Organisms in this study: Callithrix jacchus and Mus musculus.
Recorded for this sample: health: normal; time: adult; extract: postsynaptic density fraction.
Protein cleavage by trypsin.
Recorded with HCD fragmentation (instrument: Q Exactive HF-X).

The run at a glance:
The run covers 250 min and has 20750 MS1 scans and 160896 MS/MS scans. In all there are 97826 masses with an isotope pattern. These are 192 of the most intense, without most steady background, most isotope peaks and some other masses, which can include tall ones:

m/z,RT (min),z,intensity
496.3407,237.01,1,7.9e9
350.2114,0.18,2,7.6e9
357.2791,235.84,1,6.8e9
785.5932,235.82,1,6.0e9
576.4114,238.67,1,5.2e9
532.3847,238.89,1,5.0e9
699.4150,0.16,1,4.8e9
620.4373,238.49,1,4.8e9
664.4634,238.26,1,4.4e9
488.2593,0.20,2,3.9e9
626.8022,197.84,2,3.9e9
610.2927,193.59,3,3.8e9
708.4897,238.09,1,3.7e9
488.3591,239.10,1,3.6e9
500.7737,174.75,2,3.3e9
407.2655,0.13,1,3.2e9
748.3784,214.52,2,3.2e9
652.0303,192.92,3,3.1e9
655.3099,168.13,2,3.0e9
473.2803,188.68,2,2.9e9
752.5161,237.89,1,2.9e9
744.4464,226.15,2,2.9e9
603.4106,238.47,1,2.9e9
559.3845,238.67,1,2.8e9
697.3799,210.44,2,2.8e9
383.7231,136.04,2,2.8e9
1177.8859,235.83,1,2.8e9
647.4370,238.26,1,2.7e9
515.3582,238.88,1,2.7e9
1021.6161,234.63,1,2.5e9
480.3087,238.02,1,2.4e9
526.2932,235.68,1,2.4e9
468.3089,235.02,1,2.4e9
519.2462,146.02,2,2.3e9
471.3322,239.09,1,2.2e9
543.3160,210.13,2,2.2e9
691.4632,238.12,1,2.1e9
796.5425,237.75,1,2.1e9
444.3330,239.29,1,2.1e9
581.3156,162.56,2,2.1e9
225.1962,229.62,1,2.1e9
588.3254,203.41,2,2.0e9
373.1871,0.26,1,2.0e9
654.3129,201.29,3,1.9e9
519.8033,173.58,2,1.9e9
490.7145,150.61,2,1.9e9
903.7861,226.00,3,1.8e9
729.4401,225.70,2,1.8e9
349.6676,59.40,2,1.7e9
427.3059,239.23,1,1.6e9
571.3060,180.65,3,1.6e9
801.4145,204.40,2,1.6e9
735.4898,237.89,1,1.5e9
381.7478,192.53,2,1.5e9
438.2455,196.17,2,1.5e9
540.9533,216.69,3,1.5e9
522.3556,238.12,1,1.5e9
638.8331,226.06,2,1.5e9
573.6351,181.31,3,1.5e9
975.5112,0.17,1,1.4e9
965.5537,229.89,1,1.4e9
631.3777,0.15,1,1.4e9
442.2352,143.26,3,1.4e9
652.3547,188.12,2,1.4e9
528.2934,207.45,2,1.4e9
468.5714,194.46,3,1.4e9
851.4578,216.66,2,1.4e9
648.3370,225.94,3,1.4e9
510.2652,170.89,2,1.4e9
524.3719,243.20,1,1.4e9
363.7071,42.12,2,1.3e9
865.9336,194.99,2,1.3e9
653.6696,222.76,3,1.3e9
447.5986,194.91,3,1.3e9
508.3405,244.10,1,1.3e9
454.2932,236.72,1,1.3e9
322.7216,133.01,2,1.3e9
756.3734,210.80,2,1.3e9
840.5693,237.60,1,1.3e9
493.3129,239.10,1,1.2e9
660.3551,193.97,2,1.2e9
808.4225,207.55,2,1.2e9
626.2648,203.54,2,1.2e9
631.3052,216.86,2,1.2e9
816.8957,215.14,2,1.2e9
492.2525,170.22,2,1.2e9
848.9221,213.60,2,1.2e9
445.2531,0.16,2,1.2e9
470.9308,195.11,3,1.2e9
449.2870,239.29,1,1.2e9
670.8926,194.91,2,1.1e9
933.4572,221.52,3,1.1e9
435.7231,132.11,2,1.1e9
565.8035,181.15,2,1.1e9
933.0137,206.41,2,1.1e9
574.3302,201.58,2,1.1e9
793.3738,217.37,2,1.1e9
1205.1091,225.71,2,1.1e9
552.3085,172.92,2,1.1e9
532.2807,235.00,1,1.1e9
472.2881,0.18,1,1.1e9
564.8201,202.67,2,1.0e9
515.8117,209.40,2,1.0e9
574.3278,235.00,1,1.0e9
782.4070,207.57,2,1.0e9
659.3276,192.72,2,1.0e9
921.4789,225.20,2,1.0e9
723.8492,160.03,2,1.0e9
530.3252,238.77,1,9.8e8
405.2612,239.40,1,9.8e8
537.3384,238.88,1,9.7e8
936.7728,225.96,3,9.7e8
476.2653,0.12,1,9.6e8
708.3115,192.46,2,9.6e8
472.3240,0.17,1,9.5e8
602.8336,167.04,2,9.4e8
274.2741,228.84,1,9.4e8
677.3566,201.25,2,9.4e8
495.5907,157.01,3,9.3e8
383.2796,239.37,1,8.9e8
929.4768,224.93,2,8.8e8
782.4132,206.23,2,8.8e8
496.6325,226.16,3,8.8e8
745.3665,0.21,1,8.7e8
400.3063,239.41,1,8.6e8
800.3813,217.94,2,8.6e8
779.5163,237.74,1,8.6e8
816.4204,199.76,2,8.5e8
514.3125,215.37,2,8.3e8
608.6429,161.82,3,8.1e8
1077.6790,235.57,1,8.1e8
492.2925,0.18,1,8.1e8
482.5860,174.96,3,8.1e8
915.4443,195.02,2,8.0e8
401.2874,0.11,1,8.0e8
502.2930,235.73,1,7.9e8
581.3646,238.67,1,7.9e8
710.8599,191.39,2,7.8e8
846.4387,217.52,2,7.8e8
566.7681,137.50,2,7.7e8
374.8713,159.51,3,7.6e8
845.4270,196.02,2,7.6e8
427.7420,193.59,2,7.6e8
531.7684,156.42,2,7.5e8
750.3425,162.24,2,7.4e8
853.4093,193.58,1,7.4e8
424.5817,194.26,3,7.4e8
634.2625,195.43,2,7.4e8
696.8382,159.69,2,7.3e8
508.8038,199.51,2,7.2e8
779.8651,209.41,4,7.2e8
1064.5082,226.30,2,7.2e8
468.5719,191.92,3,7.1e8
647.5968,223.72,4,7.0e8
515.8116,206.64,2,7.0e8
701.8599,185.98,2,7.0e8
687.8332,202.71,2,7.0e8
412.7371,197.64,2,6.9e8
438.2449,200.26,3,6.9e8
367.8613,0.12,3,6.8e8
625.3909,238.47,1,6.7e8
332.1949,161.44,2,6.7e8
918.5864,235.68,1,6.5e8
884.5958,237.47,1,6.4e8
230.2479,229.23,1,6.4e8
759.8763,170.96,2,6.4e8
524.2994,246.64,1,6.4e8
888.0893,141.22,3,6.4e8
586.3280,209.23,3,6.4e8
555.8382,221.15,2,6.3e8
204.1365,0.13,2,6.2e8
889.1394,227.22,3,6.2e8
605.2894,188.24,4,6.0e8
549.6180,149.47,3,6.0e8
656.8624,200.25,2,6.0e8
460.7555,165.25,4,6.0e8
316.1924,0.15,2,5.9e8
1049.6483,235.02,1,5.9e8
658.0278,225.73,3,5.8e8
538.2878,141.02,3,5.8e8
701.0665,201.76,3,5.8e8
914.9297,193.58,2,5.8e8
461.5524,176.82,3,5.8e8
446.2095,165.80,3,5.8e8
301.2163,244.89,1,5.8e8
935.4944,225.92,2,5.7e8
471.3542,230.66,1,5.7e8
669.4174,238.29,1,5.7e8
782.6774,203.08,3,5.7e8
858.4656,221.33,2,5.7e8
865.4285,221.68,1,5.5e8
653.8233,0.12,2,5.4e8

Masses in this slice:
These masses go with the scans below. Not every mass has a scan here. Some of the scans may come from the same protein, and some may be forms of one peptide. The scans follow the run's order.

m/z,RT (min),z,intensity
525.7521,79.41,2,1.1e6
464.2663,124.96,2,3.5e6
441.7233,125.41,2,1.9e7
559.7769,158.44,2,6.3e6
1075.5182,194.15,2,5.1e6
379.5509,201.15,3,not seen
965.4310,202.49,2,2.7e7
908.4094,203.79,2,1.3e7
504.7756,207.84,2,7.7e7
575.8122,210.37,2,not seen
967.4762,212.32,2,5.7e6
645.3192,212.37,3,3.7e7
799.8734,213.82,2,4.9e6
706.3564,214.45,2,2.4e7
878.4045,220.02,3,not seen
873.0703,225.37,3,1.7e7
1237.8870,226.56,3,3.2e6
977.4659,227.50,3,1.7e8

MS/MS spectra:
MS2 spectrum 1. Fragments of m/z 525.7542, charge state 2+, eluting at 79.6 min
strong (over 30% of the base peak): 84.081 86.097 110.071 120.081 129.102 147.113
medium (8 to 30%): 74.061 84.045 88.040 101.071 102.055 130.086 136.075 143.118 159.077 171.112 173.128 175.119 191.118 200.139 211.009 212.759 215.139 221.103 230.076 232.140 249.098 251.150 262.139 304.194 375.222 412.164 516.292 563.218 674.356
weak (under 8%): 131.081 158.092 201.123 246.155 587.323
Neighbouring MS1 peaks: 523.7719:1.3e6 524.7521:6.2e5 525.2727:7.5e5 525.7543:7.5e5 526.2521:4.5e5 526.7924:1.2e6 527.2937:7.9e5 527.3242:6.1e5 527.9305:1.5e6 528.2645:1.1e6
Labelled peaks: 175.119 -> y1 +R; 516.292 -> y5; 587.323 -> y6 +A; 674.356 -> y7 +S; 230.076 -> b2 +ND; 158.092 -> y1-NH3; 88.040 -> immonium D; 120.081 -> immonium F
Leading candidate: NDFSAGVANR
Chance of being right: 0.90
From: Glutamine synthetase (GLUL, F7I5X3)

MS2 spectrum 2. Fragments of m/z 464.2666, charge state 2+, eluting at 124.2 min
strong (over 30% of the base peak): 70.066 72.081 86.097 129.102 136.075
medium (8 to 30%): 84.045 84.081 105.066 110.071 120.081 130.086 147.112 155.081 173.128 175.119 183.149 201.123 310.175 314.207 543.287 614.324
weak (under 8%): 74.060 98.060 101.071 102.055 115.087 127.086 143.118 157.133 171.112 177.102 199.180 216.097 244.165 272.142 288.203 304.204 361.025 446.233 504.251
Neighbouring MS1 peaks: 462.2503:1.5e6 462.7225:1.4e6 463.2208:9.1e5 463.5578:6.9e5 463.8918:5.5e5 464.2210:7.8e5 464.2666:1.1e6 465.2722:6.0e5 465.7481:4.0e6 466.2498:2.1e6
Labelled peaks: no ion series assigned
Leading candidate: not identified

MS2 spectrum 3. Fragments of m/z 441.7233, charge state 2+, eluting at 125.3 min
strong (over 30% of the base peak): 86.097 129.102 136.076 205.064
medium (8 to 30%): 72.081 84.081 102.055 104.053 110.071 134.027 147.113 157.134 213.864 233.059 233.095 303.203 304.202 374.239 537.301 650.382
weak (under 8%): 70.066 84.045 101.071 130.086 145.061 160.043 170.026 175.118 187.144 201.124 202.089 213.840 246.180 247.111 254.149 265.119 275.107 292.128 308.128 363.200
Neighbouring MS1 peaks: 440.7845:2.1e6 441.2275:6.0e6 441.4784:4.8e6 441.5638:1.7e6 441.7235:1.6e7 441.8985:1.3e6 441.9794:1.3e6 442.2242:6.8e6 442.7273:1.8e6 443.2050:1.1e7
Labelled peaks: 147.113 -> y1 +K; 246.180 -> y2 +V; 303.203 -> y3 +G; 374.239 -> y4 +A; 537.301 -> y5 +Y; 650.382 -> y6 +L; 233.059 -> b2 +AC(+58.01); 129.102 -> y1-H2O; 130.086 -> y1-NH3; 205.064 -> a2; 247.111 -> internal-C(+58.01)L-CO; 275.107 -> internal-C(+58.01)L; 292.128 -> internal-YAG; 72.081 -> immonium V; 84.081 -> immonium K-NH3; 86.097 -> immonium L/I; 136.076 -> immonium Y
Leading candidate: AC(+58.01)LYAGVK
Chance of being right: 0.99
From: Glutamine synthetase (GLUL, F7I5X3)

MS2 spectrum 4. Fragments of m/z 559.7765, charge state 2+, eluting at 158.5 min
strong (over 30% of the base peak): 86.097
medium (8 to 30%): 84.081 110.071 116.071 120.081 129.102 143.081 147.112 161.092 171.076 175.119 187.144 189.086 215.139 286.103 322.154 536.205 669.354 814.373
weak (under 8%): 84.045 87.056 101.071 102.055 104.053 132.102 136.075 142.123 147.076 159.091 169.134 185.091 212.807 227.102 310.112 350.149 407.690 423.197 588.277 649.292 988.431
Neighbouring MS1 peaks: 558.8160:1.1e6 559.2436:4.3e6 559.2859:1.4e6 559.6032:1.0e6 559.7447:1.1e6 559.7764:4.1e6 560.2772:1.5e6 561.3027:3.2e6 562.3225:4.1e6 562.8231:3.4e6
Labelled peaks: no ion series assigned
Leading candidate: unknown

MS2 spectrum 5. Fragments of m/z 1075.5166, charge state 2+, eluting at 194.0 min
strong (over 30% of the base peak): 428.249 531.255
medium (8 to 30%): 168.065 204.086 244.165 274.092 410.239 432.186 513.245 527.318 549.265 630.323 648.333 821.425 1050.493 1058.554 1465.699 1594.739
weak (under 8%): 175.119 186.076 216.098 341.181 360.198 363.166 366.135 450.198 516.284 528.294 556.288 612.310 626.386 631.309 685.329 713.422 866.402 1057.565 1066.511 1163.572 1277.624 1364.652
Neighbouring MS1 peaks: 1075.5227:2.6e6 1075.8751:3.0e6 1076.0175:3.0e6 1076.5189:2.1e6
Labelled peaks: 175.119 -> y1 +R; 360.198 -> y3 +AN; 516.284 -> y5 +GV; 821.425 -> y8 +FSA; 1050.493 -> y10 +ND; 1163.572 -> y11 +I; 1277.624 -> y12 +N; 1364.652 -> y13 +S; 1465.699 -> y14 +T; 1594.739 -> y15 +E; 866.402 -> y16^2 +H; 556.288 -> b5; 685.329 -> b6 +E; 244.165 -> a3; 528.294 -> a5; 1066.511 -> prec-H2O^2; 216.098 -> internal-SAG; 363.166 -> internal-FSAG
Leading candidate: LTGFHETSNINDFSAGVANR
Chance of being right: 0.99
From: Glutamine synthetase (GLUL, F7I5X3)

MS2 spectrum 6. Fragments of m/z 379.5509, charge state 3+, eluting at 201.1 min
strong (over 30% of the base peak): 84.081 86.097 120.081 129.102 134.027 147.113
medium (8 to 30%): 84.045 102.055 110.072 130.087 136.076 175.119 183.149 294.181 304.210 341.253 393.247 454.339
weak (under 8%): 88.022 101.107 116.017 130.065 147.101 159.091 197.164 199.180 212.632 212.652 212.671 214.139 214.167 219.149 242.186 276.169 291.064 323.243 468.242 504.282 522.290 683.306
Labelled peaks: 147.113 -> y1 +K; 294.181 -> y2 +F; 393.247 -> y3 +V; 522.290 -> y4 +E; 683.306 -> y5 +C(+58.01); 242.186 -> b2 +KL; 341.253 -> b3 +V; 454.339 -> b4 +L; 129.102 -> y1-H2O; 130.087 -> y1-NH3; 276.169 -> y2-H2O; 504.282 -> y4-H2O; 323.243 -> b3-H2O; 101.107 -> a1; 291.064 -> internal-C(+58.01)E; 84.045 -> immonium E-H2O; 84.081 -> immonium K-NH3; 86.097 -> immonium L/I; 102.055 -> immonium E; 120.081 -> immonium F
Leading candidate: KLVLC(+58.01)EVFK
Chance of being right: 0.99
From: Glutamine synthetase (GLUL, F7I5X3)

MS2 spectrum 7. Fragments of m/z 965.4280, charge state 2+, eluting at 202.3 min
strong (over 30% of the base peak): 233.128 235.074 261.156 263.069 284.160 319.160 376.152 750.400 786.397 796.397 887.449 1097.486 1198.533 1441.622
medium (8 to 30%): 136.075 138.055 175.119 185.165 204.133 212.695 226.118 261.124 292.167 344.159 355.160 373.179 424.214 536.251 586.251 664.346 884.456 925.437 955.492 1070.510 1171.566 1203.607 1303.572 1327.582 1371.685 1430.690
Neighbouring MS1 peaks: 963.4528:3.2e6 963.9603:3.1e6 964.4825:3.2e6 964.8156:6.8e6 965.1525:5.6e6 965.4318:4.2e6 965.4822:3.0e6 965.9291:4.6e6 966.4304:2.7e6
Labelled peaks: 261.156 -> y2 +KN; 424.214 -> y3 +Y; 796.397 -> y6 +PFQ; 925.437 -> y7 +E; 1097.486 -> y9 +GD; 1198.533 -> y10 +T; 1327.582 -> y11 +E; 1441.622 -> y12 +N; 263.069 -> b2 +TC(+58.01); 376.152 -> b3 +L; 586.251 -> b5-NH3; 235.074 -> a2; 292.167 -> internal-YK; 536.251 -> internal-PFQY; 664.346 -> internal-PFQYK; 136.075 -> immonium Y
Leading candidate: TC(+58.01)LLNETGDEPFQYKN
Chance of being right: 0.99
From: Glutamine synthetase (GLUL, F7I5X3)

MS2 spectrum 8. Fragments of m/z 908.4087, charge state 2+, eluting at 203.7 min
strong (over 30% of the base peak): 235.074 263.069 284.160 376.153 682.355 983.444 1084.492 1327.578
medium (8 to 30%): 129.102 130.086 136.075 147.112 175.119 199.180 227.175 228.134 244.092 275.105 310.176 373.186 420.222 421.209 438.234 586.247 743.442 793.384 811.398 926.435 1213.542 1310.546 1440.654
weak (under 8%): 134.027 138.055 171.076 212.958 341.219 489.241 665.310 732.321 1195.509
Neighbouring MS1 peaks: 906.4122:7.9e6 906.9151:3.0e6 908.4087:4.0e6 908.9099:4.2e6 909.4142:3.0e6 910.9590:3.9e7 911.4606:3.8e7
Against scan 7, the neutral mass is about 114.04 Da lighter. The peaks in common include scan 7's b2 and b3. Moved by the same mass: scan 7's y2 to 147.112 (y1 here), y3 to 310.176 (y2 here), y6 to 682.355 (y5 here), y7 to 811.398 (y6 here), y9 to 983.444 (y8 here).
Labelled peaks: 147.112 -> y1 +K; 310.176 -> y2 +Y; 438.234 -> y3 +Q; 682.355 -> y5 +PF; 811.398 -> y6 +E; 983.444 -> y8 +GD; 1084.492 -> y9 +T; 1213.542 -> y10 +E; 1327.578 -> y11 +N; 1440.654 -> y12 +L; 263.069 -> b2 +TC(+58.01); 376.153 -> b3 +L; 489.241 -> b4 +L; 732.321 -> b6 +NE; 129.102 -> y1-H2O; 130.086 -> y1-NH3; 420.222 -> y3-H2O; 421.209 -> y3-NH3; 793.384 -> y6-H2O; 1310.546 -> y11-NH3; 586.247 -> b5-NH3; 235.074 -> a2; 199.180 -> internal-LL-CO; 227.175 -> internal-LL; 228.134 -> internal-LN; 244.092 -> internal-NE; 275.105 -> internal-C(+58.01)L; 341.219 -> internal-LLN; 373.186 -> internal-PFQ; 136.075 -> immonium Y
Leading candidate: TC(+58.01)LLNETGDEPFQYK
Chance of being right: 0.99
From: Glutamine synthetase (GLUL, F7I5X3)

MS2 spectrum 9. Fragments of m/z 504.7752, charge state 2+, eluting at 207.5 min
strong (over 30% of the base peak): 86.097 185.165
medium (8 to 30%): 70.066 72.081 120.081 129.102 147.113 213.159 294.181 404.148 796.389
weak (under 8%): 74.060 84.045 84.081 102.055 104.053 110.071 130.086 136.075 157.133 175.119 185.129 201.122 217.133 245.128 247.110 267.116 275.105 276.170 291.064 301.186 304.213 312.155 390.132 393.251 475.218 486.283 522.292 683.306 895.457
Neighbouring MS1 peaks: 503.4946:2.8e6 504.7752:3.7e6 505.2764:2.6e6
Compared with scan 6, this peptide measures about 128.10 Da lighter. Recurring here: that scan's y1, y2, y3, y4 and y5. Moved by the same mass: scan 6's b3 to 213.159 (b2 here).
Labelled peaks: 147.113 -> y1 +K; 294.181 -> y2 +F; 393.251 -> y3 +V; 522.292 -> y4 +E; 683.306 -> y5 +C(+58.01); 796.389 -> y6 +L; 895.457 -> y7 +V; 213.159 -> b2 +LV; 129.102 -> y1-H2O; 130.086 -> y1-NH3; 276.170 -> y2-H2O; 185.165 -> a2; 247.110 -> internal-LC(+58.01)-CO; 275.105 -> internal-LC(+58.01); 291.064 -> internal-C(+58.01)E; 390.132 -> internal-C(+58.01)EV; 404.148 -> internal-LC(+58.01)E; 72.081 -> immonium V; 84.045 -> immonium E-H2O; 84.081 -> immonium K-NH3; 86.097 -> immonium L/I; 102.055 -> immonium E; 120.081 -> immonium F
Leading candidate: LVLC(+58.01)EVFK
Chance of being right: 0.99
From: Glutamine synthetase (GLUL, F7I5X3)

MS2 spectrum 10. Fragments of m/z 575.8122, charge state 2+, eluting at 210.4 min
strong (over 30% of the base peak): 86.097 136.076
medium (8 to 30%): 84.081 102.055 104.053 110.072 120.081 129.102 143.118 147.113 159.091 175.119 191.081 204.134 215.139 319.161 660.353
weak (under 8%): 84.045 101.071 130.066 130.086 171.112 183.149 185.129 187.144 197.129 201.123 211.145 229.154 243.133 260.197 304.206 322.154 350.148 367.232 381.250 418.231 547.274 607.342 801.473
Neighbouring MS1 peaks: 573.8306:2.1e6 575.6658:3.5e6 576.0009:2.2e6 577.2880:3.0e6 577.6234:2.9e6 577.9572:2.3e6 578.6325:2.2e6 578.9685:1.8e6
Labelled peaks: 147.113 -> y1 +K; 260.197 -> y2 +L; 801.473 -> y7; 350.148 -> b2 +YW; 129.102 -> y1-H2O; 130.086 -> y1-NH3; 322.154 -> a2; 143.118 -> internal-AV-CO; 171.112 -> internal-AV; 185.129 -> internal-LA; 215.139 -> internal-EL-CO; 243.133 -> internal-EL; 84.045 -> immonium E-H2O; 84.081 -> immonium K-NH3; 86.097 -> immonium L/I; 102.055 -> immonium E; 136.076 -> immonium Y; 159.091 -> immonium W
Leading candidate: YWELAVELK
Chance of being right: 0.90
From: Coiled-coil domain containing 127 (CCDC127, F7FJ18)

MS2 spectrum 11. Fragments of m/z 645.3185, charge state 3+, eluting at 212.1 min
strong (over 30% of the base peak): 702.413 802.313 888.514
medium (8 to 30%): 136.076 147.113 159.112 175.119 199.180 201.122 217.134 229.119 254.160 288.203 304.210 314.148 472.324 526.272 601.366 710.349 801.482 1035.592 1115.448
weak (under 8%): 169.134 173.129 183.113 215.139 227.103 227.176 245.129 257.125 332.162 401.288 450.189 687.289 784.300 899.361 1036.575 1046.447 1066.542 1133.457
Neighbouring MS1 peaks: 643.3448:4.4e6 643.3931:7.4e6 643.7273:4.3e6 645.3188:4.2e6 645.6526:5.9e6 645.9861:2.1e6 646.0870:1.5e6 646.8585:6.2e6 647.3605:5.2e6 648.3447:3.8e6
Labelled peaks: 175.119 -> y1 +R; 288.203 -> y2 +I; 401.288 -> y3 +L; 472.324 -> y4 +A; 601.366 -> y5 +E; 702.413 -> y6 +T; 801.482 -> y7 +V; 888.514 -> y8 +S; 1035.592 -> y9 +F; 254.160 -> b2 +RP; 526.272 -> b5 +SAN; 687.289 -> b6 +C(+58.01); 802.313 -> b7 +D; 899.361 -> b8 +P; 450.189 -> b8^2; 1133.457 -> b10 +FS; 784.300 -> b7-H2O; 1115.448 -> b10-H2O; 173.129 -> internal-VT-CO; 183.113 -> internal-VT-H2O; 199.180 -> internal-LI-CO; 201.122 -> internal-VT; 217.134 -> internal-PF-CO; 227.176 -> internal-LI; 245.129 -> internal-PF; 314.148 -> internal-PFS-H2O; 332.162 -> internal-PFS
Leading candidate: RPSANC(+58.01)DPFSVTEALIR
Chance of being right: 0.99
From: Glutamine synthetase (GLUL, F7I5X3)

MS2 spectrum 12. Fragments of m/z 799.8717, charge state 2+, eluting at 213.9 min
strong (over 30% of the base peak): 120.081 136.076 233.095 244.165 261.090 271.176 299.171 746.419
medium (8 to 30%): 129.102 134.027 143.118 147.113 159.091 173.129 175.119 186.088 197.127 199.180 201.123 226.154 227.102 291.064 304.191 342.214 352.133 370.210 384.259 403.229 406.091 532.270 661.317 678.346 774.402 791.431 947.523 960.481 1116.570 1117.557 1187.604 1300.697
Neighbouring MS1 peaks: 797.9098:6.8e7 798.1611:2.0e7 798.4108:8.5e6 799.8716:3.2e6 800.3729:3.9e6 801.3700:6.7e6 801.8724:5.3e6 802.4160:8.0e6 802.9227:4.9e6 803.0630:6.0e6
Labelled peaks: 147.113 -> y1 +K; 244.165 -> y2 +P; 678.346 -> y6; 791.431 -> y7 +I; 947.523 -> y9 +GV; 261.090 -> b2 +VC(+58.01); 129.102 -> y1-H2O; 226.154 -> y2-H2O; 661.317 -> y6-NH3; 774.402 -> y7-NH3; 233.095 -> a2; 406.091 -> internal-C(+58.01)ED; 120.081 -> immonium F
Leading candidate: VC(+58.01)EDFGVIATFDPK
Chance of being right: 0.90
From: Glutamine synthetase (GLUL, F7I5X3)

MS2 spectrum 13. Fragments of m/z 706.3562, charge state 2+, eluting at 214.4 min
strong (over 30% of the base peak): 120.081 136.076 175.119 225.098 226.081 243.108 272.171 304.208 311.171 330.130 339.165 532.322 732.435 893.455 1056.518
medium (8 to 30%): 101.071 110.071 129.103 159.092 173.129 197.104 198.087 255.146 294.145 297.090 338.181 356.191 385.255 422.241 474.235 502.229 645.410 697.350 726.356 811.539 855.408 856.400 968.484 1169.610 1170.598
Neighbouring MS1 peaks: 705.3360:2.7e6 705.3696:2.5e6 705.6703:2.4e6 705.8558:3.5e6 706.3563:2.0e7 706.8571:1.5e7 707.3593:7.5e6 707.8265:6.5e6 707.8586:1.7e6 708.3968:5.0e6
Labelled peaks: 175.119 -> y1 +R; 272.171 -> y2 +P; 385.255 -> y3 +L; 532.322 -> y4 +F; 645.410 -> y5 +L; 732.435 -> y6 +S; 893.455 -> y7 +C(+58.01); 1056.518 -> y8 +Y; 1169.610 -> y9 +I; 243.108 -> b2 +QN; 356.191 -> b3 +I; 255.146 -> y2-NH3; 225.098 -> b2-H2O; 226.081 -> b2-NH3; 338.181 -> b3-H2O; 339.165 -> b3-NH3; 502.229 -> b4-NH3; 101.071 -> a1; 697.350 -> prec-H2O^2; 120.081 -> immonium F; 136.076 -> immonium Y
Leading candidate: QNIYC(+58.01)SLFLPR
Chance of being right: 0.99
From: Coiled-coil domain containing 127 (CCDC127, F7FJ18)

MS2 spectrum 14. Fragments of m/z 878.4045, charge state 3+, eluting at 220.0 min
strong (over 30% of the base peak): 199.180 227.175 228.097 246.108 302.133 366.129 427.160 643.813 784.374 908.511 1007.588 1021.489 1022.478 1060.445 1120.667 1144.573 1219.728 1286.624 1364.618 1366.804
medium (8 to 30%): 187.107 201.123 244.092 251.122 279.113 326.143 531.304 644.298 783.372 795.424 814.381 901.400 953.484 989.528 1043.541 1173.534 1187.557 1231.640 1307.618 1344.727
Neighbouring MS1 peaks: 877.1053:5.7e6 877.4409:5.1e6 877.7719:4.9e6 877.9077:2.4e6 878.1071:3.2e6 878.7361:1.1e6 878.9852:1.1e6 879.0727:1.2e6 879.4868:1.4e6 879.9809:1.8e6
Labelled peaks: 531.304 -> y4; 953.484 -> y8; 1187.557 -> y10 +SM(+15.99); 901.400 -> y16^2; 427.160 -> b3-NH3; 814.381 -> b6-H2O
Leading candidate: QWEFQIGPC(+58.01)EGISM(+15.99)GDHLWVAR
Chance of being right: 0.60
From: Glutamine synthetase (GLUL, F7I5X3), if the peptide is right

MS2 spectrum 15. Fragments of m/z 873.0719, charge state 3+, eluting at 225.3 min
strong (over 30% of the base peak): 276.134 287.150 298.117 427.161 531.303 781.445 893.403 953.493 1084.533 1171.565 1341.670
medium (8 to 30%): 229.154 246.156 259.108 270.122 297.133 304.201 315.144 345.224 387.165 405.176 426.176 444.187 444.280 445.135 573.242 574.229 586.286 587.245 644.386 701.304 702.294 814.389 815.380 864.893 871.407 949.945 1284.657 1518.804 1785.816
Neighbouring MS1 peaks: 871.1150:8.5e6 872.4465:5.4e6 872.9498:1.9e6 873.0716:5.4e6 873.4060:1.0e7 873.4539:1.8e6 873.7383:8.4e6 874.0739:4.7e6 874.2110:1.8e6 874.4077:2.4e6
Labelled peaks: 246.156 -> y2 +AR; 345.224 -> y3 +V; 531.303 -> y4 +W; 644.386 -> y5 +L; 781.445 -> y6 +H; 953.493 -> y8 +GD; 1084.533 -> y9 +M; 1171.565 -> y10 +S; 586.286 -> y10^2; 1284.657 -> y11 +I; 1341.670 -> y12 +G; 864.893 -> y15^2 +PC(+58.01)E; 1785.816 -> y16 +G; 893.403 -> y16^2; 949.945 -> y17^2 +I; 315.144 -> b2 +QW; 444.187 -> b3 +E; 297.133 -> b2-H2O; 298.117 -> b2-NH3; 426.176 -> b3-H2O; 427.161 -> b3-NH3; 573.242 -> b4-H2O; 574.229 -> b4-NH3; 701.304 -> b5-H2O; 814.389 -> b6-H2O; 871.407 -> b7-H2O; 287.150 -> a2; 276.134 -> internal-FQ; 387.165 -> internal-EFQ-H2O; 405.176 -> internal-EFQ; 445.135 -> internal-GPC(+58.01)E
Leading candidate: QWEFQIGPC(+58.01)EGISMGDHLWVAR
Chance of being right: 0.99
From: Glutamine synthetase (GLUL, F7I5X3)

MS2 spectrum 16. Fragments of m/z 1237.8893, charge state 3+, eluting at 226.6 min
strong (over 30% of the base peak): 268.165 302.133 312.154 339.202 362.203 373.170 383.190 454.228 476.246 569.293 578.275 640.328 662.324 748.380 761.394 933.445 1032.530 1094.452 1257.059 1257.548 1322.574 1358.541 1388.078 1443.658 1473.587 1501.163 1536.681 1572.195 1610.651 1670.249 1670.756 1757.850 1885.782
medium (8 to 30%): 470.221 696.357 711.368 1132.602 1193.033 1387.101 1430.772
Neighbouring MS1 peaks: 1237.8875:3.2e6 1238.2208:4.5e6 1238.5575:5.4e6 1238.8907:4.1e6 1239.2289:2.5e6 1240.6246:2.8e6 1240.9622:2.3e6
Labelled peaks: 362.203 -> y3 +TNK; 476.246 -> y4 +N; 662.324 -> y5 +W; 761.394 -> y6 +V; 933.445 -> y8 +GD; 1094.452 -> y9 +C(+58.01); 1473.587 -> y12 +DTY; 1610.651 -> y13 +H; 1885.782 -> y15 +FQ; 1193.033 -> y20^2; 1257.059 -> y22^2 +GA; 1322.574 -> y23^2 +M; 1387.101 -> y24^2 +E; 1443.658 -> y25^2 +L; 1501.163 -> y26^2 +D; 1536.681 -> y27^2 +A; 1572.195 -> y28^2 +A; 1670.249 -> y30^2 +PV; 373.170 -> b4; 470.221 -> b5 +P; 569.293 -> b6 +V; 640.328 -> b7 +A; 711.368 -> b8 +A; 268.165 -> internal-PVA; 302.133 -> internal-SVD; 312.154 -> internal-VDP; 339.202 -> internal-PVAA; 383.190 -> internal-DPVA; 454.228 -> internal-PVAAD; 1670.756 -> y30^2 isotope
Leading candidate: ASVDPVAADLEMGAGLTDIFQHDTYC(+58.01)GDVWNTNK
Chance of being right: 0.99
From: Coiled-coil domain containing 127 (CCDC127, F7FJ18)

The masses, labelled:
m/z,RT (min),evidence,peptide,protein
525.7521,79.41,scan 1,NDFSAGVANR,GLUL
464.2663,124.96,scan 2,no label,-
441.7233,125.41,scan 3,AC(+58.01)LYAGVK,GLUL
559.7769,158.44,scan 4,no label,-
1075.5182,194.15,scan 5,LTGFHETSNINDFSAGVANR,GLUL
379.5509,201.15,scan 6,KLVLC(+58.01)EVFK,GLUL
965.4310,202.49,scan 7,TC(+58.01)LLNETGDEPFQYKN,GLUL
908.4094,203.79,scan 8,TC(+58.01)LLNETGDEPFQYK,GLUL
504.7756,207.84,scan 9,LVLC(+58.01)EVFK,GLUL
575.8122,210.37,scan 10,YWELAVELK,CCDC127
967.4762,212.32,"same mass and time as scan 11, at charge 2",RPSANC(+58.01)DPFSVTEALIR,GLUL
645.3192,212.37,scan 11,RPSANC(+58.01)DPFSVTEALIR,GLUL
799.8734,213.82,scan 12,VC(+58.01)EDFGVIATFDPK,GLUL
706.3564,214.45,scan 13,QNIYC(+58.01)SLFLPR,CCDC127
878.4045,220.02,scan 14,QWEFQIGPC(+58.01)EGISM(+15.99)GDHLWVAR (uncertain),"GLUL, if the peptide is right"
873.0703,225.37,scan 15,QWEFQIGPC(+58.01)EGISMGDHLWVAR,GLUL
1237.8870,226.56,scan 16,ASVDPVAADLEMGAGLTDIFQHDTYC(+58.01)GDVWNTNK,CCDC127
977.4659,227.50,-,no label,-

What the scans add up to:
- Scans 1, 3, 5, 6, 7, 8, 9, 11, 12 and 15: 10 peptides of Glutamine synthetase (GLUL, F7I5X3). These scans cover residues 227-235, 314-321, 333-354, 360-373, 432-451 and 473-505 of its 505 residues. Scan 14 may belong here too.
- Scans 10, 13 and 16: 3 peptides of Coiled-coil domain containing 127 (CCDC127, F7FJ18). These scans cover residues 170-180, 194-227 and 240-248 of its 260 residues.